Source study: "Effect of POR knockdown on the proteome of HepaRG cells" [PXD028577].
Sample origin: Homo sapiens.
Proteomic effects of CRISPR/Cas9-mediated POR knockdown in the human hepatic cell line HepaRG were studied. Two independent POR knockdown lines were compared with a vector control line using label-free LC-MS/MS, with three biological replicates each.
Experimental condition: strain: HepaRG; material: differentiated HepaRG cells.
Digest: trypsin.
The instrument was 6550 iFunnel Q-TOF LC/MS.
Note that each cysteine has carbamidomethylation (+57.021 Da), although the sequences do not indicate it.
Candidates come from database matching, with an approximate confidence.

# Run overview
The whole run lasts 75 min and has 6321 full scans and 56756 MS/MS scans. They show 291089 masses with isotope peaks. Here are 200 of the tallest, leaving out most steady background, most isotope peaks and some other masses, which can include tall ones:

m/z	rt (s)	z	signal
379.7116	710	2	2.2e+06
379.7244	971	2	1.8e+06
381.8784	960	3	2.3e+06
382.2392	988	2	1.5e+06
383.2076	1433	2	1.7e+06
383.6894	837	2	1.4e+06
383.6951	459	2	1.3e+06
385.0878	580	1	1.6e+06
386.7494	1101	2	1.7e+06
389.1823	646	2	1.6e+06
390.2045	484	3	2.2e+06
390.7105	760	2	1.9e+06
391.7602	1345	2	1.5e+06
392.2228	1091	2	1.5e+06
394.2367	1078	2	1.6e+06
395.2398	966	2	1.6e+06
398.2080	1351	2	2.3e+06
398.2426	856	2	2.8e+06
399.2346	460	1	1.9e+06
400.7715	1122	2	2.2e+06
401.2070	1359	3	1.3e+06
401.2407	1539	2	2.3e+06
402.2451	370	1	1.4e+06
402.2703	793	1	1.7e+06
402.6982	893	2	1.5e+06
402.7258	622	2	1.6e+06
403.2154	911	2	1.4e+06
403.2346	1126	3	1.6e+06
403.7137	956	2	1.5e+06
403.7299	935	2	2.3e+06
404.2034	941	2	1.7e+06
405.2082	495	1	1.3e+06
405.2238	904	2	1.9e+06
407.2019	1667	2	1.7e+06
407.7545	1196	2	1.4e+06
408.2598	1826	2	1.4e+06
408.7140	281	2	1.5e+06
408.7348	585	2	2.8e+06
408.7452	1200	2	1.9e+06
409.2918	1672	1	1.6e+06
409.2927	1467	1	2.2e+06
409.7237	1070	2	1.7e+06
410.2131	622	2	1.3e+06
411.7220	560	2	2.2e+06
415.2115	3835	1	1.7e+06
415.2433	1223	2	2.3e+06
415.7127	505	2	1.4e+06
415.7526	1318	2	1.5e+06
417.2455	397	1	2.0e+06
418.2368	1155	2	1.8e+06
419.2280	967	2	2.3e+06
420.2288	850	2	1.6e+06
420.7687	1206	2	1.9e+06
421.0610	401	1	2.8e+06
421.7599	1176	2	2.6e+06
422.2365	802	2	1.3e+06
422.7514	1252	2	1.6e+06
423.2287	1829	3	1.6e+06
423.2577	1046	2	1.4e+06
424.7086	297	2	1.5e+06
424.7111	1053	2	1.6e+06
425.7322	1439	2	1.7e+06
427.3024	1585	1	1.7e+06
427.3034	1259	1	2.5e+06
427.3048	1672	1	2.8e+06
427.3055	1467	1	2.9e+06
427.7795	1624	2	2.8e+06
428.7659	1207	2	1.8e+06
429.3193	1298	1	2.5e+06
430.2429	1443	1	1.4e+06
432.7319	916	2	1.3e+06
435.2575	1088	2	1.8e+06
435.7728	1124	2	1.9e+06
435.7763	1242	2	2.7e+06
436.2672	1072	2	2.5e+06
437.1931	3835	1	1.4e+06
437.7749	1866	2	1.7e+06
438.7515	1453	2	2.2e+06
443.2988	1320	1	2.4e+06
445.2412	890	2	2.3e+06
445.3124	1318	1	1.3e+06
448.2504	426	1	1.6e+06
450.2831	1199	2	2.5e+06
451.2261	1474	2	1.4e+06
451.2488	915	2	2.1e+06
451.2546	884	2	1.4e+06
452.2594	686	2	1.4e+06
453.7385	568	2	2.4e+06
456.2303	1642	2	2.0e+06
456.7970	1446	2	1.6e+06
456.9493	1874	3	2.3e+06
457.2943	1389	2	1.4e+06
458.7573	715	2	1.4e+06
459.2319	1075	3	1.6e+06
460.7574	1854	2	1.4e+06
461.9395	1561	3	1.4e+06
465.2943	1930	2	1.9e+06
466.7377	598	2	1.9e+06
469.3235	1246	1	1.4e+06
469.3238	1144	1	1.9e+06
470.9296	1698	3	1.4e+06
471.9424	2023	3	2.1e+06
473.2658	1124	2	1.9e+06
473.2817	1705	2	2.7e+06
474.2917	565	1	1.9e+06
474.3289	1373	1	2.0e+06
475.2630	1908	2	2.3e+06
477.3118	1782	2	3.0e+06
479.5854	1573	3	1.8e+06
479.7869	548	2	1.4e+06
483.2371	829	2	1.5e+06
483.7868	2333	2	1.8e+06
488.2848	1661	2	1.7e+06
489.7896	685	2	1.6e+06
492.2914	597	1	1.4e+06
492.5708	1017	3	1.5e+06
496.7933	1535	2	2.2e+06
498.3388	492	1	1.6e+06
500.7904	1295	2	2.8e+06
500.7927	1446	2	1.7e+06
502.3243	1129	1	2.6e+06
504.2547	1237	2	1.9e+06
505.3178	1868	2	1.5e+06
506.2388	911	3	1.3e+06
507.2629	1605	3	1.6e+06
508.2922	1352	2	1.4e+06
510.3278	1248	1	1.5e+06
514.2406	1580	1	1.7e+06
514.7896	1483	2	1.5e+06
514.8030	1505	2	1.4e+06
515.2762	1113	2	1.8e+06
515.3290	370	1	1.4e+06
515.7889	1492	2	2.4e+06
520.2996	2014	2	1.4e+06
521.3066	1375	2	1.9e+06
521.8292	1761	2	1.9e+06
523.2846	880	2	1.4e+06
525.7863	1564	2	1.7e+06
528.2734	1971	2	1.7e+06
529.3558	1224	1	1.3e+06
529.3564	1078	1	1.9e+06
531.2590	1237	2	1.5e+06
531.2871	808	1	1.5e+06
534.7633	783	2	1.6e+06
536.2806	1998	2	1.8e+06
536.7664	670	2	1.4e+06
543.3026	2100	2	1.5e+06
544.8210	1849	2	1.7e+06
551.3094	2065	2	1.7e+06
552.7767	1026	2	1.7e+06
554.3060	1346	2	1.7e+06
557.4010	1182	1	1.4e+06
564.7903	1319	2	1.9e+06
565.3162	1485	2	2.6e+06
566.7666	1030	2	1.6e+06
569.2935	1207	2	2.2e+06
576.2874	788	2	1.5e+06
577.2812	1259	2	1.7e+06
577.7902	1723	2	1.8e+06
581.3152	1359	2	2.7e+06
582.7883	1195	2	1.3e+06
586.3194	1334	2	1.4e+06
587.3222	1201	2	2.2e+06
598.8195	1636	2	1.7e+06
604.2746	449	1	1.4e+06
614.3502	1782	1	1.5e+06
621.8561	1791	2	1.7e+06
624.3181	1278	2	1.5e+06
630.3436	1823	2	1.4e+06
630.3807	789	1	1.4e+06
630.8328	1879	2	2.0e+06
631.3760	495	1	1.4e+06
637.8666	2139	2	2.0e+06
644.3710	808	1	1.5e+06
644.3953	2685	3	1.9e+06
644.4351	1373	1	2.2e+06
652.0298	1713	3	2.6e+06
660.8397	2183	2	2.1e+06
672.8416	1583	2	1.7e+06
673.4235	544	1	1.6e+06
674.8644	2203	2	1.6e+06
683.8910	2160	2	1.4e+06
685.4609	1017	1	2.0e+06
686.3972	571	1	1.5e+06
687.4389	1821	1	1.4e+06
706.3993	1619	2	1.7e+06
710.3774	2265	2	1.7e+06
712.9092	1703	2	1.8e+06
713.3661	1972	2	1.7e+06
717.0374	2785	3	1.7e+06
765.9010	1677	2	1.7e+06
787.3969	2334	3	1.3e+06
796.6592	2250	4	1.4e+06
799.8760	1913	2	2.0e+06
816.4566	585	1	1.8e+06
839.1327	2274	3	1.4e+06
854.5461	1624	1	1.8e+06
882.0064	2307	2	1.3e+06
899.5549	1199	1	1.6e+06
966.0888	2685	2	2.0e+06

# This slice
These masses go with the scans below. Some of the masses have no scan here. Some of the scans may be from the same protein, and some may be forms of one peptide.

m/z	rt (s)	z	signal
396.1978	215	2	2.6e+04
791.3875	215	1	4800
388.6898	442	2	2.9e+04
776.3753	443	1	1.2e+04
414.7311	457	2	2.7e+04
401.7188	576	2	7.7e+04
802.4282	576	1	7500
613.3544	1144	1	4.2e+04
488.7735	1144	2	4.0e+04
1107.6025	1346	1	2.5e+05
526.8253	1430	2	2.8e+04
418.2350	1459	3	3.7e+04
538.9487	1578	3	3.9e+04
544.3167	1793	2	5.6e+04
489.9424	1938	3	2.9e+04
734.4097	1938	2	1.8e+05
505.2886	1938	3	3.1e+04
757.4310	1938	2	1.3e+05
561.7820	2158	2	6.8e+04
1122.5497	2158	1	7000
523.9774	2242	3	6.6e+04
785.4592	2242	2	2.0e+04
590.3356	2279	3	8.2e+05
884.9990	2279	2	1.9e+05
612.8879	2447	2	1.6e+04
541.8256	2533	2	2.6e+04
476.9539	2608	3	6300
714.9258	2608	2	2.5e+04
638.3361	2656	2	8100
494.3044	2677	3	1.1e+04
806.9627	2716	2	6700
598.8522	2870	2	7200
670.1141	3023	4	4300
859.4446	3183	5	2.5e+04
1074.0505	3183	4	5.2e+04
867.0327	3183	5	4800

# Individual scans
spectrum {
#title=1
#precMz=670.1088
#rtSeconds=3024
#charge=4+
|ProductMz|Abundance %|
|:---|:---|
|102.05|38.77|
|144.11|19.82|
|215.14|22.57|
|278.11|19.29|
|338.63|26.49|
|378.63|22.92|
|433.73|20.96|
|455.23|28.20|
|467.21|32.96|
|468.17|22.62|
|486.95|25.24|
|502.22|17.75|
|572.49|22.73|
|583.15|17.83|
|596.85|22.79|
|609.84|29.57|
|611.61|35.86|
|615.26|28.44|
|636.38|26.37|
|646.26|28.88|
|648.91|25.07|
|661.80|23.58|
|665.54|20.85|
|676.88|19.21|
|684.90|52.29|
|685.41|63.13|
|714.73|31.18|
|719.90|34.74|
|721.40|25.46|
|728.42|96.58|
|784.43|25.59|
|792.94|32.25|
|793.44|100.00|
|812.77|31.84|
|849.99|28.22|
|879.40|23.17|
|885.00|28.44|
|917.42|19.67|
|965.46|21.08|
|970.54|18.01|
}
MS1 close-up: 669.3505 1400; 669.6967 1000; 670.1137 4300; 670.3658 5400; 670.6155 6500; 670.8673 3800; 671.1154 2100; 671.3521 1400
Ions assigned: y12^2+ = 636.38; y13^2+ +P = 684.90; y14^2+ +S = 728.42; y15^2+ +E = 792.94; y17^2+ +AL = 885.00; y18^2+ +K(+43.01) = 970.54; b7^2+ = 455.23; y14-NH3^2+ = 719.90; y15-NH3^2+ = 784.43; a1 = 102.05; a2 = 215.14; y13^2+ isotope = 685.41
Sequence: ELNYFAK(+43.01)ALESPERPFLAILGGAK (40%)
Protein: Phosphoglycerate kinase 1 (PGK1, P00558), if the peptide is right

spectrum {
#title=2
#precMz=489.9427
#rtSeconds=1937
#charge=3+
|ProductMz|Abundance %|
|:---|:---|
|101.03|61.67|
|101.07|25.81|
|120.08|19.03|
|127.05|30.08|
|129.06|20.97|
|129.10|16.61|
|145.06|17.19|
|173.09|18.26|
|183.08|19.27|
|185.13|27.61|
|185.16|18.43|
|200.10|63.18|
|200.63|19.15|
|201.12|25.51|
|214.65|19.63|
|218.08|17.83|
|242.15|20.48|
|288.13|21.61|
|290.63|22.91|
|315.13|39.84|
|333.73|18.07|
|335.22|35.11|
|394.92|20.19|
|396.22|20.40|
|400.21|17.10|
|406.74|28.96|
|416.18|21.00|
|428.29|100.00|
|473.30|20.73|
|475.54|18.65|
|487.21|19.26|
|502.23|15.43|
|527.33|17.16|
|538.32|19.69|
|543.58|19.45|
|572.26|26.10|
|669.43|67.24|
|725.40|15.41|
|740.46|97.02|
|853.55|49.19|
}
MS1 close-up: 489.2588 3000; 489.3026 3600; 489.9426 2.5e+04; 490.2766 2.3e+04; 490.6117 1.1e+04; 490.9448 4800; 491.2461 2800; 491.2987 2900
Ions assigned: y4 = 428.29; y4^2+ = 214.65; y6 +LQ = 669.43; y6^2+ = 335.22; y7 +A = 740.46; y8 +I = 853.55; b1 +(+43.01)-G = 101.03; b3 +DV = 315.13; b4 +T = 416.18; b5 +A = 487.21; y1-H2O = 129.10; int(IA) = 185.13; int(AQ) = 200.10; int(VT) = 201.12; int(QI) = 242.15; Imm-Q = 101.07
Sequence: (+43.01)-GDVTAQIALQPALK (85%)
Protein: Superoxide dismutase [Mn], mitochondrial (SOD2, P04179)

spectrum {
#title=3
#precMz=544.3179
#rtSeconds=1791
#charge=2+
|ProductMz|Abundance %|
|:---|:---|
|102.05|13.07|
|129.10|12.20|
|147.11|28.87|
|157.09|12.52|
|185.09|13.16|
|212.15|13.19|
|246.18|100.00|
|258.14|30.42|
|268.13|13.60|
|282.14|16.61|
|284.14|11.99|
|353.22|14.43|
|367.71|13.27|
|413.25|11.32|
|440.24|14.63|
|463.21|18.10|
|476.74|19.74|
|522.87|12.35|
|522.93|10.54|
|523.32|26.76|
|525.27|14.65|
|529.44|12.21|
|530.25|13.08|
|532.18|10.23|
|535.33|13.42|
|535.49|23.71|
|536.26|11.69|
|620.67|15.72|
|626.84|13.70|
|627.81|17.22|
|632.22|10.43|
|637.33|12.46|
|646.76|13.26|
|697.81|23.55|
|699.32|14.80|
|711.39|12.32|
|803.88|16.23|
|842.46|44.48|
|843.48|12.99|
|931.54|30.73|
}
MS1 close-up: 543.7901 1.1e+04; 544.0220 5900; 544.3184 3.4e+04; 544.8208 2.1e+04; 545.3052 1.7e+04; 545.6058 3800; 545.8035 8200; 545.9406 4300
Ions assigned: y1 +K = 147.11; y2 +V = 246.18; y8 = 931.54; b1 +(+43.01)-L = 157.09; b2 +T = 258.14; b7 = 842.46; b3-H2O = 353.22; a1 = 129.10
Sequence: (+43.01)-LTLDKLDVK (85%)
Protein: Phosphoglycerate kinase 1 (PGK1, P00558)

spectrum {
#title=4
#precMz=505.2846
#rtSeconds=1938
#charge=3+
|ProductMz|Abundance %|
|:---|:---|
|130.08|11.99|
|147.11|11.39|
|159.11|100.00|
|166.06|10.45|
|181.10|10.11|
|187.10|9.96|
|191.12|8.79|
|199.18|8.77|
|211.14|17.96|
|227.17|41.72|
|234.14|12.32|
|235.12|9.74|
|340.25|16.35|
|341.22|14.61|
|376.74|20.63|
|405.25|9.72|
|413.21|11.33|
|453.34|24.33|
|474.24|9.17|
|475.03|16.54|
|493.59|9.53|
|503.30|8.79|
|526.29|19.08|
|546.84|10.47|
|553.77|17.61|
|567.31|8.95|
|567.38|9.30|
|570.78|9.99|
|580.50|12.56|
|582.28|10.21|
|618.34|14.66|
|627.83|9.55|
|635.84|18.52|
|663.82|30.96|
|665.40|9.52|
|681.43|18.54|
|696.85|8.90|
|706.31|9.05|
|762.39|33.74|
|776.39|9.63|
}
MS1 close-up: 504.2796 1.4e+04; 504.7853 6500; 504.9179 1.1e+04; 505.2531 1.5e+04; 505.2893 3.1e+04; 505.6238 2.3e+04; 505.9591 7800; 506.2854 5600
Ions assigned: y2 +SK = 234.14; y6 = 618.34; y8 +GS = 762.39; y10^2+ +NA = 474.24; b2 +LL = 227.17; b3 +L = 340.25; b4 +I = 453.34; b5 +N = 567.38; b6 +N = 681.43; y1-NH3 = 130.08; y13-NH3^2+ = 635.84; a2 = 199.18; int(LIN) = 341.22
Sequence: LLLINNAGSLGDVSK (90%)
Protein: Sepiapterin reductase (SPR, P35270)

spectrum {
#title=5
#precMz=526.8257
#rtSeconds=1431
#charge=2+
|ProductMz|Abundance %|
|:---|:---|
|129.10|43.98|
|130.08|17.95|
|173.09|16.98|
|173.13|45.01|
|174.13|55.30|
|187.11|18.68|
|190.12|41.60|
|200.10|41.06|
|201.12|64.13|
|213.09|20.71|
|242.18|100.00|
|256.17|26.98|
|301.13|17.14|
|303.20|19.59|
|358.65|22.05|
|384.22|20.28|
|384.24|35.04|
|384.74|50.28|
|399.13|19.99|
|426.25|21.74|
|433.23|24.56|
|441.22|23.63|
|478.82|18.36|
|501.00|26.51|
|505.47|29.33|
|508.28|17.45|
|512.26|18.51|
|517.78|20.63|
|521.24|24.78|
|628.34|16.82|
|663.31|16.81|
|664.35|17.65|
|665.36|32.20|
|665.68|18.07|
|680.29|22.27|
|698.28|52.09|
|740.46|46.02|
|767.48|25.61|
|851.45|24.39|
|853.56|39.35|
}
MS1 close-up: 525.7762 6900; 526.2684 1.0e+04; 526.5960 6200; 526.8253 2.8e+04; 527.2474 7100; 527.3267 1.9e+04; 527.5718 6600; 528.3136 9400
Ions assigned: y7 = 740.46; y8 +I = 853.56; b2 +AQ = 200.10; b4 +IA = 384.22; y1-H2O = 129.10; y2-H2O = 242.18
Sequence: AQIALQPALK (50%)
Protein: Superoxide dismutase [Mn], mitochondrial (SOD2, P04179), if the peptide is right

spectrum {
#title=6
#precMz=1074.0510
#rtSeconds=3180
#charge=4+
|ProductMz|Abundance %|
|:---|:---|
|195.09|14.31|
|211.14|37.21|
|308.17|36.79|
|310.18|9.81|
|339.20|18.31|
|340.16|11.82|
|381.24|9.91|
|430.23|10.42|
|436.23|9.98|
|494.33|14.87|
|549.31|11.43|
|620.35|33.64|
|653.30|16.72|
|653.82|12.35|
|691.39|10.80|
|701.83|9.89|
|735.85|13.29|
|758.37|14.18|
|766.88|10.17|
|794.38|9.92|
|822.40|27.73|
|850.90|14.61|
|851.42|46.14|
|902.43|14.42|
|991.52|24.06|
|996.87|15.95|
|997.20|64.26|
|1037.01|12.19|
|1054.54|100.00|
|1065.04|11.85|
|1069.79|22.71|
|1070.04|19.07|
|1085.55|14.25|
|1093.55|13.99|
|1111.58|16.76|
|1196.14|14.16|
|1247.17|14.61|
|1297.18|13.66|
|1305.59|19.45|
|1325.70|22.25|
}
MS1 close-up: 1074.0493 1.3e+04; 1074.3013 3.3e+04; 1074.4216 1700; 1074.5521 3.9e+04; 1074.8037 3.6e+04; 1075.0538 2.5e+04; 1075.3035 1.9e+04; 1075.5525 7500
Ions assigned: y2 +YK = 310.18; y8 = 1085.55; y17^2+ = 1054.54; y20^2+ +GLI = 1196.14; y22^2+ +TT = 1297.18; y23^2+ +G = 1325.70; y26^3+ +PLQ = 996.87; b2 +GH = 195.09; b3 +L = 308.17; b4 +Q = 436.23; b5 +I = 549.31; b6 +A = 620.35; b7 +A = 691.39; b8 +C = 851.42; b12 = 1305.59; b12^2+ = 653.30; b13^2+ +P = 701.83; b14^2+ +L = 758.37; b15^2+ +Q = 822.40; b16^2+ +G = 850.90; b20^2+ = 1037.01; b21^2+ +I = 1093.55; p-NH3^4+ = 1069.79; int(PL) = 211.14; int(PLQ) = 339.20; int(PLLGI) = 494.33; p-NH3^4+ isotope = 1070.04
Sequence: GHLQIAACPNQDPLQGTTGLIPLLGIDVWEHAYYLQYK (90%)
Protein: Superoxide dismutase [Mn], mitochondrial (SOD2, P04179)

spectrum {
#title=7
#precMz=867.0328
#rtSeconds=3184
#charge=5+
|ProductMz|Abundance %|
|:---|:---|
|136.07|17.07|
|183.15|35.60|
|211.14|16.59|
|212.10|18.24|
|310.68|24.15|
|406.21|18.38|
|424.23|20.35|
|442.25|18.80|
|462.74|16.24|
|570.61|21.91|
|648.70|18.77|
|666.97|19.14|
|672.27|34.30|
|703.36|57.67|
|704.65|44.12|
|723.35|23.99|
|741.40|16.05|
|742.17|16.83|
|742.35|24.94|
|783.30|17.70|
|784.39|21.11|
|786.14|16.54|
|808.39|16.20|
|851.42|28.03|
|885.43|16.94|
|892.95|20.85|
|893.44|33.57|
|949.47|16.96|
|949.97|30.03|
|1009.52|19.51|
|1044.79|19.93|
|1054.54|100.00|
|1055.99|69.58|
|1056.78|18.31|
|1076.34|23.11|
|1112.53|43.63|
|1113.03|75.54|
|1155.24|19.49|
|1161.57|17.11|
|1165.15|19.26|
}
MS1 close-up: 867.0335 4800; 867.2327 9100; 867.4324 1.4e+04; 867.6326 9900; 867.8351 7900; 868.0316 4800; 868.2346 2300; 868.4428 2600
Ions assigned: y15^2+ = 949.47; y17^2+ +PL = 1054.54; y17^3+ = 703.36; b6^2+ = 310.68; b8 +AC = 851.42; b12^2+ = 672.27; b20^2+ = 1055.99; b21^2+ +I = 1112.53; y15^2+ isotope = 949.97; b21^2+ isotope = 1113.03
Sequence: GHLQIAACPNQDPLQGTTGLIPLLGIDVWEHAYYLQYK + a potassium ion in place of a proton (+37.956 Da) (site open) (40%)
Protein: Superoxide dismutase [Mn], mitochondrial (SOD2, P04179), if the peptide is right

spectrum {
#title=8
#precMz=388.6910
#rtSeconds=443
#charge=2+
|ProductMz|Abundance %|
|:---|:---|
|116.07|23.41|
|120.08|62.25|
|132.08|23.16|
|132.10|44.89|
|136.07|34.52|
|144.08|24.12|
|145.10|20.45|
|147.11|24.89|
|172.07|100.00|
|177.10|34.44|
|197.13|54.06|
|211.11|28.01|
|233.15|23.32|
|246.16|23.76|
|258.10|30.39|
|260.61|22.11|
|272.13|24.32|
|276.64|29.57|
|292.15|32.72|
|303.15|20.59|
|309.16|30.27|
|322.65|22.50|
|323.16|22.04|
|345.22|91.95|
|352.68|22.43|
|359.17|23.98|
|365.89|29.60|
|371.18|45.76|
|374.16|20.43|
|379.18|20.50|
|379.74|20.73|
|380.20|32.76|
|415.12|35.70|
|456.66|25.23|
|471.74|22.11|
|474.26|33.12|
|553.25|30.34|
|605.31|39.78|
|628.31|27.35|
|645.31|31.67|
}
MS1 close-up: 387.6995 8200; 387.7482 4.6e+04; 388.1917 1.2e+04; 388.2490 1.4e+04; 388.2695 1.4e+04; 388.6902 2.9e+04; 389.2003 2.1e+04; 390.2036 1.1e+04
Ions assigned: y2 +AR = 246.16; y3 +V = 345.22; y4 +E = 474.26; y5 +M = 605.31; y5^2+ = 303.15; b2 +GN = 172.07; b4-NH3 = 415.12; a2 = 144.08
Sequence: GNMEVAR (98%)
Protein: Charged multivesicular body protein 1b (CHMP1B, Q7LBR1)

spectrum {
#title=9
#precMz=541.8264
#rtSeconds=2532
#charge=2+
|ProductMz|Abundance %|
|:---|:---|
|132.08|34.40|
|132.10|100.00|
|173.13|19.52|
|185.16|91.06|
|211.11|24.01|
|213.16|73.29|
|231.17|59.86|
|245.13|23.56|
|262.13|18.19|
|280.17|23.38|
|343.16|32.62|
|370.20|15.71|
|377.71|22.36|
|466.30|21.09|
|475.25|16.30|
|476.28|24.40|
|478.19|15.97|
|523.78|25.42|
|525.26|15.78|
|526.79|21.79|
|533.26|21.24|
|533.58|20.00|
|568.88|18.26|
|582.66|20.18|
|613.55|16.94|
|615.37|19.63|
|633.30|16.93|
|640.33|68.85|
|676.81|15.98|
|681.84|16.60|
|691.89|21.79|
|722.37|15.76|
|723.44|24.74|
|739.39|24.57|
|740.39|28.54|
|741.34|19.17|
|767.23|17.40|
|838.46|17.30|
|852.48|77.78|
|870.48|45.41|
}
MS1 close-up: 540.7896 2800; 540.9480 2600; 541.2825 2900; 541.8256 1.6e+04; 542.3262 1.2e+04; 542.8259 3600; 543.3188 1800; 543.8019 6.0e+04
Ions assigned: y1 +L = 132.10; y2 +V = 231.17; y8 = 870.48; b2 +VL = 213.16; b7 = 723.44; b8 +E = 852.48; a2 = 185.16; int(VNE) = 343.16; int(PSIVNE) = 640.33
Sequence: VLPSIVNEVL (65%)
Protein: Prohibitin-2 (PHB2, Q99623), if the peptide is right

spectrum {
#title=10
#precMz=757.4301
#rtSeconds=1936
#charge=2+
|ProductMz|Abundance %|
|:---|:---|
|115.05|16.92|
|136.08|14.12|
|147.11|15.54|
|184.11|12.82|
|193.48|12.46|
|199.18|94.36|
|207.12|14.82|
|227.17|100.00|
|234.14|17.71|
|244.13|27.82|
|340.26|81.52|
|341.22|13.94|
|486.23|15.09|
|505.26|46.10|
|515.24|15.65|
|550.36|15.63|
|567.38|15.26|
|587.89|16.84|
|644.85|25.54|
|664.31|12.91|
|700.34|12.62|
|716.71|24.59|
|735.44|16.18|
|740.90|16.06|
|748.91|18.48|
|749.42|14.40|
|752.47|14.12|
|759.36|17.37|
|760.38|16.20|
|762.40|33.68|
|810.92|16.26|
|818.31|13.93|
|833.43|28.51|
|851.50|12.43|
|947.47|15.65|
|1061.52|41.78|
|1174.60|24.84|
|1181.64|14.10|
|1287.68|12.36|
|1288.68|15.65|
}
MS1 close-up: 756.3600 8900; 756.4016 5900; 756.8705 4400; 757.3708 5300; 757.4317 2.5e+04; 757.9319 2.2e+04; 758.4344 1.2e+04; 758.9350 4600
Same neutral mass as scan 4, in a different charge state and at about the same time. Recurring here: that scan's b2, b3, b5, y2 and y8.
Ions assigned: y1 +K = 147.11; y2 +S = 234.14; y5 +GDV = 505.26; y8 +GSL = 762.40; y9 +A = 833.43; y10 +N = 947.47; y11 +N = 1061.52; y12 +I = 1174.60; y13 +L = 1287.68; b2 +LL = 227.17; b3 +L = 340.26; b5 +IN = 567.38; b7 +NA = 752.47; b12 = 1181.64; b5-NH3 = 550.36; b7-NH3 = 735.44; a2 = 199.18; p-NH3^2+ = 748.91; int(LIN) = 341.22; y13 isotope = 1288.68
Sequence: LLLINNAGSLGDVSK (99%)
Protein: Sepiapterin reductase (SPR, P35270)

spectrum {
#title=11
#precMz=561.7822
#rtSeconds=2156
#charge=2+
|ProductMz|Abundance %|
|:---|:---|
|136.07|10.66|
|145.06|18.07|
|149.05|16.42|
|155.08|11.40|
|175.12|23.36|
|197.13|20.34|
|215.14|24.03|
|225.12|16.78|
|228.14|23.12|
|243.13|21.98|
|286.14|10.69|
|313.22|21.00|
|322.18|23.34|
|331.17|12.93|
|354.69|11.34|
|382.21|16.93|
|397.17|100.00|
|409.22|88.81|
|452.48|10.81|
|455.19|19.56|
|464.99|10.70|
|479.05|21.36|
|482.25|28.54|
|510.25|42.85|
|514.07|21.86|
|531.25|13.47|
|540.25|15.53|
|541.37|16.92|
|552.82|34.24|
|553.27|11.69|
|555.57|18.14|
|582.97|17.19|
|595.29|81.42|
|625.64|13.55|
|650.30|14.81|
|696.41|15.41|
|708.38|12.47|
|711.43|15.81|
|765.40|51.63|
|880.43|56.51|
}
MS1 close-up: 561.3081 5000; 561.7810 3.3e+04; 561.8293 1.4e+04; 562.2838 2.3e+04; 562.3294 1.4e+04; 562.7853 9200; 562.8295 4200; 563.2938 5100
Ions assigned: y1 +R = 175.12; y2 +F = 322.18; y3 +S = 409.22; y4 +W = 595.29; y5 +L = 708.38; y5^2+ = 354.69; y6 +G = 765.40; y7 +D = 880.43; b2 +EL = 243.13; b2-H2O = 225.12; b4-H2O = 397.17; b5-H2O = 510.25; a2 = 215.14; p-NH3^2+ = 553.27
Sequence: ELDGLWSFR (99%)
Protein: Beta-glucuronidase (GUSB, P08236)

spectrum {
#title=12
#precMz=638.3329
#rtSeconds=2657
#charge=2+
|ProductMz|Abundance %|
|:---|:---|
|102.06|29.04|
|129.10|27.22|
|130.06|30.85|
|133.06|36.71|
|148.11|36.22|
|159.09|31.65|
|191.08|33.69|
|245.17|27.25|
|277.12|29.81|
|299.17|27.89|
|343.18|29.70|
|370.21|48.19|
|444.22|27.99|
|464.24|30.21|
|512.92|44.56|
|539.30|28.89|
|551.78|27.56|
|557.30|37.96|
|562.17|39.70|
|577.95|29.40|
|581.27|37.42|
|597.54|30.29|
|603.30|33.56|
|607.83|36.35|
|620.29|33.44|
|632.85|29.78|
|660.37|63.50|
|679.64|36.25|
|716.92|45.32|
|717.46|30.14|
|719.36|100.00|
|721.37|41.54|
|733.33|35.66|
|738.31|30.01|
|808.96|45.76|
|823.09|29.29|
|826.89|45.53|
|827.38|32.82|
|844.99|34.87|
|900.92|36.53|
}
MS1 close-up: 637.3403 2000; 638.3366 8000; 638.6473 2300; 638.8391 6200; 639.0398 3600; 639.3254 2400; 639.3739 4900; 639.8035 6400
Ions assigned: y5 = 620.29; y6 +V = 719.36; b2 +(+43.01)-LW = 343.18; b3 +T = 444.22; b4 +L = 557.30; y9-NH3^2+ = 551.78; b4-H2O = 539.30; a1 = 129.10; Imm-E = 102.06; Imm-W = 159.09
Sequence: (+43.01)-LWTLVSEQTR (35%)
Protein: Large ribosomal subunit protein uL15 (RPL27A, P46776), if the peptide is right

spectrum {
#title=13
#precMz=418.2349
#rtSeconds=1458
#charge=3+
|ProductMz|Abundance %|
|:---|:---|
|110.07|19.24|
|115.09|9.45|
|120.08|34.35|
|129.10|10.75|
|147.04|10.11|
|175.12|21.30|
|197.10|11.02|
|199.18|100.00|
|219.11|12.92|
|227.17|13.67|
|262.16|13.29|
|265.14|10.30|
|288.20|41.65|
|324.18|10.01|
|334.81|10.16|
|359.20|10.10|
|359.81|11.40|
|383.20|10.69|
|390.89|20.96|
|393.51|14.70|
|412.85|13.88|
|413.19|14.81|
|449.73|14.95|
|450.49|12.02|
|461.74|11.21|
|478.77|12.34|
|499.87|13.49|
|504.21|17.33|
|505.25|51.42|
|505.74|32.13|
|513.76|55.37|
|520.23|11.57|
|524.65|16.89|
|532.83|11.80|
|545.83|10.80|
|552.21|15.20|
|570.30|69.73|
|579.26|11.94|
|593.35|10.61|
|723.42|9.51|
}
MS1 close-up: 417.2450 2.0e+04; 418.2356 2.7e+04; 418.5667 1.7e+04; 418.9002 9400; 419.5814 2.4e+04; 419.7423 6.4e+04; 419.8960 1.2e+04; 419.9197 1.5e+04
Ions assigned: y1 +R = 175.12; y2 +L = 288.20; y5^2+ +MLD = 324.18; y7^2+ +NH = 449.73; y8^2+ +Q = 513.76; y9^2+ +L = 570.30; b2 +IL = 227.17; y8-NH3^2+ = 505.25; a2 = 199.18; Imm-H = 110.07
Sequence: ILQNHMLDLR (90%)
Protein: Glucokinase regulatory protein (GCKR, Q14397)

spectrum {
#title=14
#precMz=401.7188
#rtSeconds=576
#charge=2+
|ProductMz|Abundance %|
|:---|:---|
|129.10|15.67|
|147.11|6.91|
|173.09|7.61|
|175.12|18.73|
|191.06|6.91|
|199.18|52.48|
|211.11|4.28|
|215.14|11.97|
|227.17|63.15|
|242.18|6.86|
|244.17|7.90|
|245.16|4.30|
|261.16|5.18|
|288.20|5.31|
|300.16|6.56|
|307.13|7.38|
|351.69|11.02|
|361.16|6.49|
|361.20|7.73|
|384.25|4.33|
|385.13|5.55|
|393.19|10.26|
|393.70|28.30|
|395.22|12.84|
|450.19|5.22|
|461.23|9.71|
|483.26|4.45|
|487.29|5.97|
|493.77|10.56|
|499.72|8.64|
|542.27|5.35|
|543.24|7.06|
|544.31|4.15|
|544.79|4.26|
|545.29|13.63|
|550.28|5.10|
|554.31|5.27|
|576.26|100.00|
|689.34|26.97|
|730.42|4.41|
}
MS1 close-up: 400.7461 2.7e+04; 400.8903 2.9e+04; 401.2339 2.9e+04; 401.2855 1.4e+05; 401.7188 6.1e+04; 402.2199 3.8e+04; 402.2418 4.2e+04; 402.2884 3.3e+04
Ions assigned: y1 +K = 147.11; y2 +N = 261.16; y4 +AE = 461.23; y5 +D = 576.26; y6 +L = 689.34; b2 +LL = 227.17; b5 +DAE = 542.27; y1-H2O = 129.10; b4-H2O = 395.22; a2 = 199.18
Sequence: LLDAENK (98%)
Protein: Beta-glucuronidase (GUSB, P08236)

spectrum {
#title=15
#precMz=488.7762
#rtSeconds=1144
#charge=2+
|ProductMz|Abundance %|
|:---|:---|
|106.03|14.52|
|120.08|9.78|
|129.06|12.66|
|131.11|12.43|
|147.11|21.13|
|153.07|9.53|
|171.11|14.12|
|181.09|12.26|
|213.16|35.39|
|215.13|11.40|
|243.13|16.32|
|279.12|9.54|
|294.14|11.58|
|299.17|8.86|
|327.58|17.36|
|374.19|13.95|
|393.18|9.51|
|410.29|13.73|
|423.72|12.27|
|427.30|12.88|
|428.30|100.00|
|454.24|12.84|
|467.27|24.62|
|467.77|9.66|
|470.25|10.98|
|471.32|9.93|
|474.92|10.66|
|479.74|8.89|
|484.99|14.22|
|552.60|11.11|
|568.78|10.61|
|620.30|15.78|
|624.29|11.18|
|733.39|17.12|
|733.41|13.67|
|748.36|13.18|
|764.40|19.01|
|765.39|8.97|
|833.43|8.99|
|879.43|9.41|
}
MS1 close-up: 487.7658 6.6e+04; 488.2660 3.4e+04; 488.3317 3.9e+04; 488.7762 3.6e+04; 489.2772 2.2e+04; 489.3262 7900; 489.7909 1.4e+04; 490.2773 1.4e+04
Ions assigned: -
Sequence: no peptide assigned

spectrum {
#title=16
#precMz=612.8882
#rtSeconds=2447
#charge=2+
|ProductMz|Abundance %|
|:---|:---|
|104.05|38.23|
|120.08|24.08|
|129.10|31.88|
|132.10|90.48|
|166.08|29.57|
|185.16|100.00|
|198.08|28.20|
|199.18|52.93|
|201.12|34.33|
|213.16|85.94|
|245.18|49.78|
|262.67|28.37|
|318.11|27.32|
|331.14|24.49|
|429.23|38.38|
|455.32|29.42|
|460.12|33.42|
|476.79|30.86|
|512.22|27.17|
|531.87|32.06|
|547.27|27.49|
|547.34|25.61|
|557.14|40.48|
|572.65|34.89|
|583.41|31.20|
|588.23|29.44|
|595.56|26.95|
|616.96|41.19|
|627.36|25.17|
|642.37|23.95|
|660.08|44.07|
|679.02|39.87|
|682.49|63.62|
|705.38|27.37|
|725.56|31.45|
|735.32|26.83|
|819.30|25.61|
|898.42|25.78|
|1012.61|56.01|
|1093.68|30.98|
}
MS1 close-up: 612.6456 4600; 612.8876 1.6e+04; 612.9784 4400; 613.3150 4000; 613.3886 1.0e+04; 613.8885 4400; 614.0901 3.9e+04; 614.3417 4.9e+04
Ions assigned: y1 +I = 132.10; y2 +I = 245.18; y4 +PI = 455.32; y5 +K = 583.41; y6 +V = 682.49; y9 +SGW = 1012.61; b2 +LV = 213.16; b6 = 642.37; b10 = 1093.68; b10^2+ = 547.34; a2 = 185.16; int(SGW) = 331.14
Sequence: LVSGWVKPIII (99%)
Protein: Isocitrate dehydrogenase [NADP] cytoplasmic (IDH1, O75874)

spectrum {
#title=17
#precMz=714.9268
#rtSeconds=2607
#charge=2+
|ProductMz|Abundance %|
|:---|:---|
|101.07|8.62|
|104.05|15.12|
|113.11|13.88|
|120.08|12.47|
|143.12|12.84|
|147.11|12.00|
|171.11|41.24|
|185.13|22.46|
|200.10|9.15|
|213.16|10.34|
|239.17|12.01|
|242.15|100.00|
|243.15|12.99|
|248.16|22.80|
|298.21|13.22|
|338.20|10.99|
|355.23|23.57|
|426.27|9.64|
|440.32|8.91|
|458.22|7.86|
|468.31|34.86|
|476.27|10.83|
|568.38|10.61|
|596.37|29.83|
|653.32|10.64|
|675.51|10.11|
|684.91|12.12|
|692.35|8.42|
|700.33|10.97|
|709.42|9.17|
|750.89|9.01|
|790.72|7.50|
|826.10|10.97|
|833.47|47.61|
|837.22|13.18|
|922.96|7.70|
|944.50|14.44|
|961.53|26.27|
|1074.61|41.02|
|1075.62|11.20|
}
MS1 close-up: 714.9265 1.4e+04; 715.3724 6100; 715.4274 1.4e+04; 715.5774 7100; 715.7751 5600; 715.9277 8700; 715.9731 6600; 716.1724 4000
Ions assigned: y2 +TK = 248.16; y4 +EV = 476.27; y7 +PFL = 833.47; y8 +Q = 961.53; y9 +L = 1074.61; b2 +AV = 171.11; b3 +A = 242.15; b4 +L = 355.23; b5 +L = 468.31; b6 +Q = 596.37; y8-NH3 = 944.50; a2 = 143.12; a5 = 440.32; a6 = 568.38; int(AL) = 185.13; int(ALL) = 298.21; int(ALLQ) = 426.27; Imm-Q = 101.07; Imm-F = 120.08
Sequence: AVALLQPFLEVTK (99%)
Protein: L-xylulose reductase (DCXR, Q7Z4W1)

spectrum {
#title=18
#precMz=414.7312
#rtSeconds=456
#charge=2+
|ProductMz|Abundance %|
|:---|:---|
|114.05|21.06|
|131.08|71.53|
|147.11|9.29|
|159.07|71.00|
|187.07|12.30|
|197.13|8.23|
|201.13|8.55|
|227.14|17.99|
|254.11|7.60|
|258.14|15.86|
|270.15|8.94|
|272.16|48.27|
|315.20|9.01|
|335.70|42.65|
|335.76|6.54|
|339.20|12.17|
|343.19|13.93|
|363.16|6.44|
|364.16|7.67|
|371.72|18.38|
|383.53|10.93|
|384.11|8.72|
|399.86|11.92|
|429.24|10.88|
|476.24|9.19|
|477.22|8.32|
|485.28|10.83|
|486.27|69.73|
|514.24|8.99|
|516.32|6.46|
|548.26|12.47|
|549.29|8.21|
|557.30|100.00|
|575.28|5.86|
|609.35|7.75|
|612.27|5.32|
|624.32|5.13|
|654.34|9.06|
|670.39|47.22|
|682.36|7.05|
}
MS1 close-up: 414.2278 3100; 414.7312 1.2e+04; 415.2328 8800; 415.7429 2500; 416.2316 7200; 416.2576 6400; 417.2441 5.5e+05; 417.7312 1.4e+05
Ions assigned: y1 +K = 147.11; y4 +PGQ = 429.24; y5 +G = 486.27; y6 +A = 557.30; y7 +L = 670.39; y7^2+ = 335.70; b2 +SA = 159.07; b3 +L = 272.16; b4 +A = 343.19; b8 = 682.36; y2-NH3 = 258.14; a2 = 131.08; int(LAGP) = 339.20
Sequence: SALAGPGQK (99%)
Protein: Glucokinase regulatory protein (GCKR, Q14397)

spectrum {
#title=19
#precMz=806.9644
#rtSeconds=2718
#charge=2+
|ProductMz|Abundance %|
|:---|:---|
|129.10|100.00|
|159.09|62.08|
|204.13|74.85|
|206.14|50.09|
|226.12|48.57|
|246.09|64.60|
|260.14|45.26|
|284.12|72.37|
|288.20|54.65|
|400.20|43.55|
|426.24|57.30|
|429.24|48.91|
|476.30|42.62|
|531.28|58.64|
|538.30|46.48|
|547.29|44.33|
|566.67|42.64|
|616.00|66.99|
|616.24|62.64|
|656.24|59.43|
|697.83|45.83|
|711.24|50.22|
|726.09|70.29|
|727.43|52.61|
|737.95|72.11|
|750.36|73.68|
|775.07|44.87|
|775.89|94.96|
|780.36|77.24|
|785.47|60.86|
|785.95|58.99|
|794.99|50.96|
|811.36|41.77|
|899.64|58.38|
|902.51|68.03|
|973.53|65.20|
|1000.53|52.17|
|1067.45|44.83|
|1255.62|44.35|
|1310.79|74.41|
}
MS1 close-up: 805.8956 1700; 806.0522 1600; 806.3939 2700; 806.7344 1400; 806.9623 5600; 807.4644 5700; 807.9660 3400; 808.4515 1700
Ions assigned: y2 +GK = 204.13; y5 +PGA = 429.24; y10 = 902.51; y14 = 1310.79; b3 +MK(+43.01)P = 400.20; y1-H2O = 129.10
Sequence: MK(+43.01)PLVVFVLGGPGAGK (25%)
Protein: UMP-CMP kinase (CMPK1, P30085), if the peptide is right

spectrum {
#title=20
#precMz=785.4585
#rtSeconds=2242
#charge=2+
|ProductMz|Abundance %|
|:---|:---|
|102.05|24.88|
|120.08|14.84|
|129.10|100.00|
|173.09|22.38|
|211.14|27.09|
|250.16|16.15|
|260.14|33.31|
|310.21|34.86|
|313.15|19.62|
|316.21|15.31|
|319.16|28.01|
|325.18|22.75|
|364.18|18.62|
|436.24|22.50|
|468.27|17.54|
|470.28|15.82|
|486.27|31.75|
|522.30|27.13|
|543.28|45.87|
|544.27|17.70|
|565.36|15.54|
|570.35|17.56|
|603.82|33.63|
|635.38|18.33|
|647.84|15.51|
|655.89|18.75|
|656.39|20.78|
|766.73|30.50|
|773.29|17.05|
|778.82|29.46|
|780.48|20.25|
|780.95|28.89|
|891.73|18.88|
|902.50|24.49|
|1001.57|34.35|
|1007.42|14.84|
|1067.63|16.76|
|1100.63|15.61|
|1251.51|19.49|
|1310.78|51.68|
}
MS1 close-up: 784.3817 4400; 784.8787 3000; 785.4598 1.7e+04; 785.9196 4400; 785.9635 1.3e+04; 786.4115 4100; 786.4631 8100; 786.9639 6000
Ions assigned: y6 = 486.27; y7 +G = 543.28; y10 +FVL = 902.50; y11 +V = 1001.57; y12 +V = 1100.63; y14 +PL = 1310.78; y14^2+ = 655.89; b2 +MK = 260.14; b4 +PL = 470.28; y1-H2O = 129.10; b10-NH3 = 1067.63; int(PLV) = 310.21; Imm-F = 120.08
Sequence: MKPLVVFVLGGPGAGK (90%)
Protein: UMP-CMP kinase (CMPK1, P30085)

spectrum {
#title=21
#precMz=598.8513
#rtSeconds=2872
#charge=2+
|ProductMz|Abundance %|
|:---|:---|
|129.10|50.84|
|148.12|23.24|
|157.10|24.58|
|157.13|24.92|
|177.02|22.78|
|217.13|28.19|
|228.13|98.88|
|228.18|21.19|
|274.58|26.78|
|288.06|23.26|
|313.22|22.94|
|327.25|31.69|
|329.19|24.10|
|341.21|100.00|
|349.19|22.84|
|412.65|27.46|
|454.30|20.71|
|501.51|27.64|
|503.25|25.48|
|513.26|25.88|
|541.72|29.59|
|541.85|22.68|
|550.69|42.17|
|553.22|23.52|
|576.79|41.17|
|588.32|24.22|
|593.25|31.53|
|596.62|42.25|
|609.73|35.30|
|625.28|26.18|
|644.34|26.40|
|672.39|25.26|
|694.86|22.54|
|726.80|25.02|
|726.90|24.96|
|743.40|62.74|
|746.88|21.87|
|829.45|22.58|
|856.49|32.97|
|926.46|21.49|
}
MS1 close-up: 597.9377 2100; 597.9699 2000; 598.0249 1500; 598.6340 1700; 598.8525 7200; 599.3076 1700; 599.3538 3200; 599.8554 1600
Ions assigned: y3 +GPR = 329.19; y6 +DTV = 644.34; y7 +V = 743.40; y8 +L = 856.49; b1 +(+43.01)-L = 157.10; b2 +A = 228.13; b3 +L = 341.21; b4 +L = 454.30; a1 = 129.10; a3 = 313.22
Sequence: (+43.01)-LALLVDTVGPR (85%)
Protein: Carboxypeptidase Q (CPQ, Q9Y646)

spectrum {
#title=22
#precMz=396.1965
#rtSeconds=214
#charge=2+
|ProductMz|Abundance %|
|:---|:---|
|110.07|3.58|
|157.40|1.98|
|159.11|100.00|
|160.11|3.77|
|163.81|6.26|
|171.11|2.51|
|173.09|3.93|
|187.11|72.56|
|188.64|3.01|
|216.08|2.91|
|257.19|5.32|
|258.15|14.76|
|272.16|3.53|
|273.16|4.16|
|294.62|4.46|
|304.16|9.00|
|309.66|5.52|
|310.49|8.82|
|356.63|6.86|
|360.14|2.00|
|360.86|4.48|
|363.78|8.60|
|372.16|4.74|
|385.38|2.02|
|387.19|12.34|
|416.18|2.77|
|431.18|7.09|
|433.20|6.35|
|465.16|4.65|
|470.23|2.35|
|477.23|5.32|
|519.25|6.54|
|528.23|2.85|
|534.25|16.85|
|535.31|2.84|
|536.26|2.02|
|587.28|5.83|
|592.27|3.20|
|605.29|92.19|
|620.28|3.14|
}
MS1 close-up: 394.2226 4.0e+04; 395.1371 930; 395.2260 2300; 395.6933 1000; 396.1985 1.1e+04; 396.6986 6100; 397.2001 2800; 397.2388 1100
Ions assigned: y2 +ER = 304.16; y3 +E = 433.20; y4 +T = 534.25; y5 +A = 605.29; b2 +SV = 187.11; b3 +A = 258.15; y3-NH3 = 416.18; y5-H2O = 587.28; b5-H2O = 470.23; a2 = 159.11; p-H2O^2+ = 387.19; int(AT) = 173.09; int(VAT) = 272.16; a2 isotope = 160.11
Sequence: SVATEER (95%)
Protein: BAG family molecular chaperone regulator 3 (BAG3, O95817)

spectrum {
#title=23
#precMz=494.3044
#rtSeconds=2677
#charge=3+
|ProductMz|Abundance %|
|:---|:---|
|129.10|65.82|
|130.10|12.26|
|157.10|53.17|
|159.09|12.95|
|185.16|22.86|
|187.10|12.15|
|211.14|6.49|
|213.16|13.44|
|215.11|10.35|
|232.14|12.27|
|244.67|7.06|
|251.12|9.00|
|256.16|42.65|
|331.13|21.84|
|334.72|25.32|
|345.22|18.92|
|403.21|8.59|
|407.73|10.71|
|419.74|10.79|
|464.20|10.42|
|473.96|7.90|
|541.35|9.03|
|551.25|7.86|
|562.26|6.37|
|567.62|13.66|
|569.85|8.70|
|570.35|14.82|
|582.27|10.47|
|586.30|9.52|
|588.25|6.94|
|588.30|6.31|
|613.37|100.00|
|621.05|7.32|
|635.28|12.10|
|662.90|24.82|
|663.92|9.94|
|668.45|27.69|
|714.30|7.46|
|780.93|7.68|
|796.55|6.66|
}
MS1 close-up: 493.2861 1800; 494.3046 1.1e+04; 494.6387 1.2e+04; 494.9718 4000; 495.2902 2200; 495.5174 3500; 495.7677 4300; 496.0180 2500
Ions assigned: y2 +GR = 232.14; y3 +I = 345.22; y6 +PII = 668.45; y6^2+ = 334.72; y7 +K = 796.55; y9^2+ +WV = 541.35; y10^2+ +G = 569.85; y11^2+ +S = 613.37; y12^2+ +V = 662.90; b1 +(+43.01)-L = 157.10; b2 +V = 256.16; b5 +SGW = 586.30; y2-NH3 = 215.11; a1 = 129.10; int(PI) = 211.14; Imm-W = 159.09
Sequence: (+43.01)-LVSGWVKPIIIGR (85%)
Protein: Isocitrate dehydrogenase [NADP] cytoplasmic (IDH1, O75874)

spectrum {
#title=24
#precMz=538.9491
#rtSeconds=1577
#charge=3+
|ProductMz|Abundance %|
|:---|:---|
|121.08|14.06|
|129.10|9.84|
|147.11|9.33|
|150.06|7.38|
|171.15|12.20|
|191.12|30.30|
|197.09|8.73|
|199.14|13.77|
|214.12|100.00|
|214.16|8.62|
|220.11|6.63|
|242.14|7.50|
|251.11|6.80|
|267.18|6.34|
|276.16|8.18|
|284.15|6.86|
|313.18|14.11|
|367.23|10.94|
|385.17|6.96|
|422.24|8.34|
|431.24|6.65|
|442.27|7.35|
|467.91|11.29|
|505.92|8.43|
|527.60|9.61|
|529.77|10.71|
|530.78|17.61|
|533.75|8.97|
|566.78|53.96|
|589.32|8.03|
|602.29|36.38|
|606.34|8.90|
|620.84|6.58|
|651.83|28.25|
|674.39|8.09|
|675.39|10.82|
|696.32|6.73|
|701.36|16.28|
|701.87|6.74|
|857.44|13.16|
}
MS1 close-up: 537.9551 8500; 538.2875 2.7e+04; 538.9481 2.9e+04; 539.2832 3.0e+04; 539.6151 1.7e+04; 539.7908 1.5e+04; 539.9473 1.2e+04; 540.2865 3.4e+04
Ions assigned: y1 +K = 147.11; y10^2+ = 566.78; y11^2+ +A = 602.29; y12^2+ +V = 651.83; y13^2+ +V = 701.36; y13^3+ = 467.91; b2 +VN = 214.12; b3 +V = 313.18; y1-H2O = 129.10; b2-NH3 = 197.09; int(VV) = 199.14; int(VVAP) = 367.23
Sequence: VNVVAPGFVHTDMTK (90%)
Protein: 3-oxoacyl-[acyl-carrier-protein] reductase (CBR4, Q8N4T8)

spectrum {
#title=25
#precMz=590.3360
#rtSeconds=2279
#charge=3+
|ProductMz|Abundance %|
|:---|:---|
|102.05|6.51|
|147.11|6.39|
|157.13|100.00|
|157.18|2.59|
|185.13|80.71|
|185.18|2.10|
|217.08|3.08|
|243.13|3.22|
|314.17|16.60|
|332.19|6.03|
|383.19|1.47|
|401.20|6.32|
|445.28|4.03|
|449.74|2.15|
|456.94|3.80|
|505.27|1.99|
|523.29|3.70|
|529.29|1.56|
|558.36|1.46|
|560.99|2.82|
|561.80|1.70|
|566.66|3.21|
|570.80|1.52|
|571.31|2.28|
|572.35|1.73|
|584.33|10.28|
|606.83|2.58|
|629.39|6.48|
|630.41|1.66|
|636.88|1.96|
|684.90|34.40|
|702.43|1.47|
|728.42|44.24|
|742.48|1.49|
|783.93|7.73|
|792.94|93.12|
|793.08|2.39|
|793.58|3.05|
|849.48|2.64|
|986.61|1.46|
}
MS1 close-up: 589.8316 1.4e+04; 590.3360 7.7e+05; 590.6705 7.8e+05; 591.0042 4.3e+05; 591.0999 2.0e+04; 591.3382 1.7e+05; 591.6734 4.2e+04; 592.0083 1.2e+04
Ions assigned: y1 +K = 147.11; y4 +GGA = 332.19; y5 +L = 445.28; y6 +I = 558.36; y7 +A = 629.39; y8 +L = 742.48; y10 +PF = 986.61; y13^2+ +PER = 684.90; y14^2+ +S = 728.42; y15^2+ +E = 792.94; y16^2+ +L = 849.48; y16^3+ = 566.66; b2 +AL = 185.13; b3 +E = 314.17; b4 +S = 401.20; b10^2+ = 570.80; y15-H2O^2+ = 783.93; b4-H2O = 383.19; b9-H2O^2+ = 505.27; b10-H2O^2+ = 561.80; a2 = 157.13; p-H2O^3+ = 584.33; int(ES) = 217.08; int(LE) = 243.13; Imm-E = 102.05
Sequence: ALESPERPFLAILGGAK (99%)
Protein: Phosphoglycerate kinase 1 (PGK1, P00558)

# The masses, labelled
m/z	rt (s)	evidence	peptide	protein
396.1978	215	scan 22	SVATEER	BAG3
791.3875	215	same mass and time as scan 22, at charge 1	SVATEER	BAG3
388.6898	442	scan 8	GNMEVAR	CHMP1B
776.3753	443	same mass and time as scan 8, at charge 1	GNMEVAR	CHMP1B
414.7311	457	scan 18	SALAGPGQK	GCKR
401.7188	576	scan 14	LLDAENK	GUSB
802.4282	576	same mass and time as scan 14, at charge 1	LLDAENK	GUSB
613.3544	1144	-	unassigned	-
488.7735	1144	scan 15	unassigned	-
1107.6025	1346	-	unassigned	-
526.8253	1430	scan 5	AQIALQPALK (uncertain)	SOD2, if the peptide is right
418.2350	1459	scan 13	ILQNHMLDLR	GCKR
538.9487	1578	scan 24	VNVVAPGFVHTDMTK	CBR4
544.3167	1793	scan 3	(+43.01)-LTLDKLDVK	PGK1
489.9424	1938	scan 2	(+43.01)-GDVTAQIALQPALK	SOD2
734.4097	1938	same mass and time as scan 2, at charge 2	(+43.01)-GDVTAQIALQPALK	SOD2
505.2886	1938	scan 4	LLLINNAGSLGDVSK	SPR
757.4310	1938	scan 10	LLLINNAGSLGDVSK	SPR
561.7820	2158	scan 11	ELDGLWSFR	GUSB
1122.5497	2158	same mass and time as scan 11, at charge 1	ELDGLWSFR	GUSB
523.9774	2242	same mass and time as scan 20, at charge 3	MKPLVVFVLGGPGAGK	CMPK1
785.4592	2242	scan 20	MKPLVVFVLGGPGAGK	CMPK1
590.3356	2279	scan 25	ALESPERPFLAILGGAK	PGK1
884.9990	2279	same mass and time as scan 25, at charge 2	ALESPERPFLAILGGAK	PGK1
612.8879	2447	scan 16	LVSGWVKPIII	IDH1
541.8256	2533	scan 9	VLPSIVNEVL (uncertain)	PHB2, if the peptide is right
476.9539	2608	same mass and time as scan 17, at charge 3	AVALLQPFLEVTK	DCXR
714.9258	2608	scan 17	AVALLQPFLEVTK	DCXR
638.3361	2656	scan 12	(+43.01)-LWTLVSEQTR (only a guess)	RPL27A, if the peptide is right
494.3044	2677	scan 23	(+43.01)-LVSGWVKPIIIGR	IDH1
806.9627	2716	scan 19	MK(+43.01)PLVVFVLGGPGAGK (only a guess)	CMPK1, if the peptide is right
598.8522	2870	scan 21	(+43.01)-LALLVDTVGPR	CPQ
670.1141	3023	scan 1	ELNYFAK(+43.01)ALESPERPFLAILGGAK (only a guess)	PGK1, if the peptide is right
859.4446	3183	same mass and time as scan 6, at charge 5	GHLQIAACPNQDPLQGTTGLIPLLGIDVWEHAYYLQYK	SOD2
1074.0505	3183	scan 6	GHLQIAACPNQDPLQGTTGLIPLLGIDVWEHAYYLQYK	SOD2
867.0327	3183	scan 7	GHLQIAACPNQDPLQGTTGLIPLLGIDVWEHAYYLQYK and a potassium ion in place of a proton (+37.956 Da), position not fixed by the fragments (only a guess)	SOD2, if the peptide is right

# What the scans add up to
- Scans 2 and 6: 2 peptides of Superoxide dismutase [Mn], mitochondrial (SOD2, P04179). These scans cover residues 76-89 and 157-194 of its 222 residues. Scans 5 and 7 may belong here too.
- Scans 3 and 25: 2 peptides of Phosphoglycerate kinase 1 (PGK1, P00558). These scans cover residues 7-15 and 200-216 of its 417 residues. Scan 1 may belong here too.
- Scans 11 and 14: 2 peptides of Beta-glucuronidase (GUSB, P08236). These scans cover residues 40-48 and 262-268 of its 651 residues.
- Scans 13 and 18: 2 peptides of Glucokinase regulatory protein (GCKR, Q14397). These scans cover residues 500-509 and 603-611 of its 625 residues.
- Scans 16 and 23: 2 peptides of Isocitrate dehydrogenase [NADP] cytoplasmic (IDH1, O75874). These scans cover residues 120-132 of its 414 residues.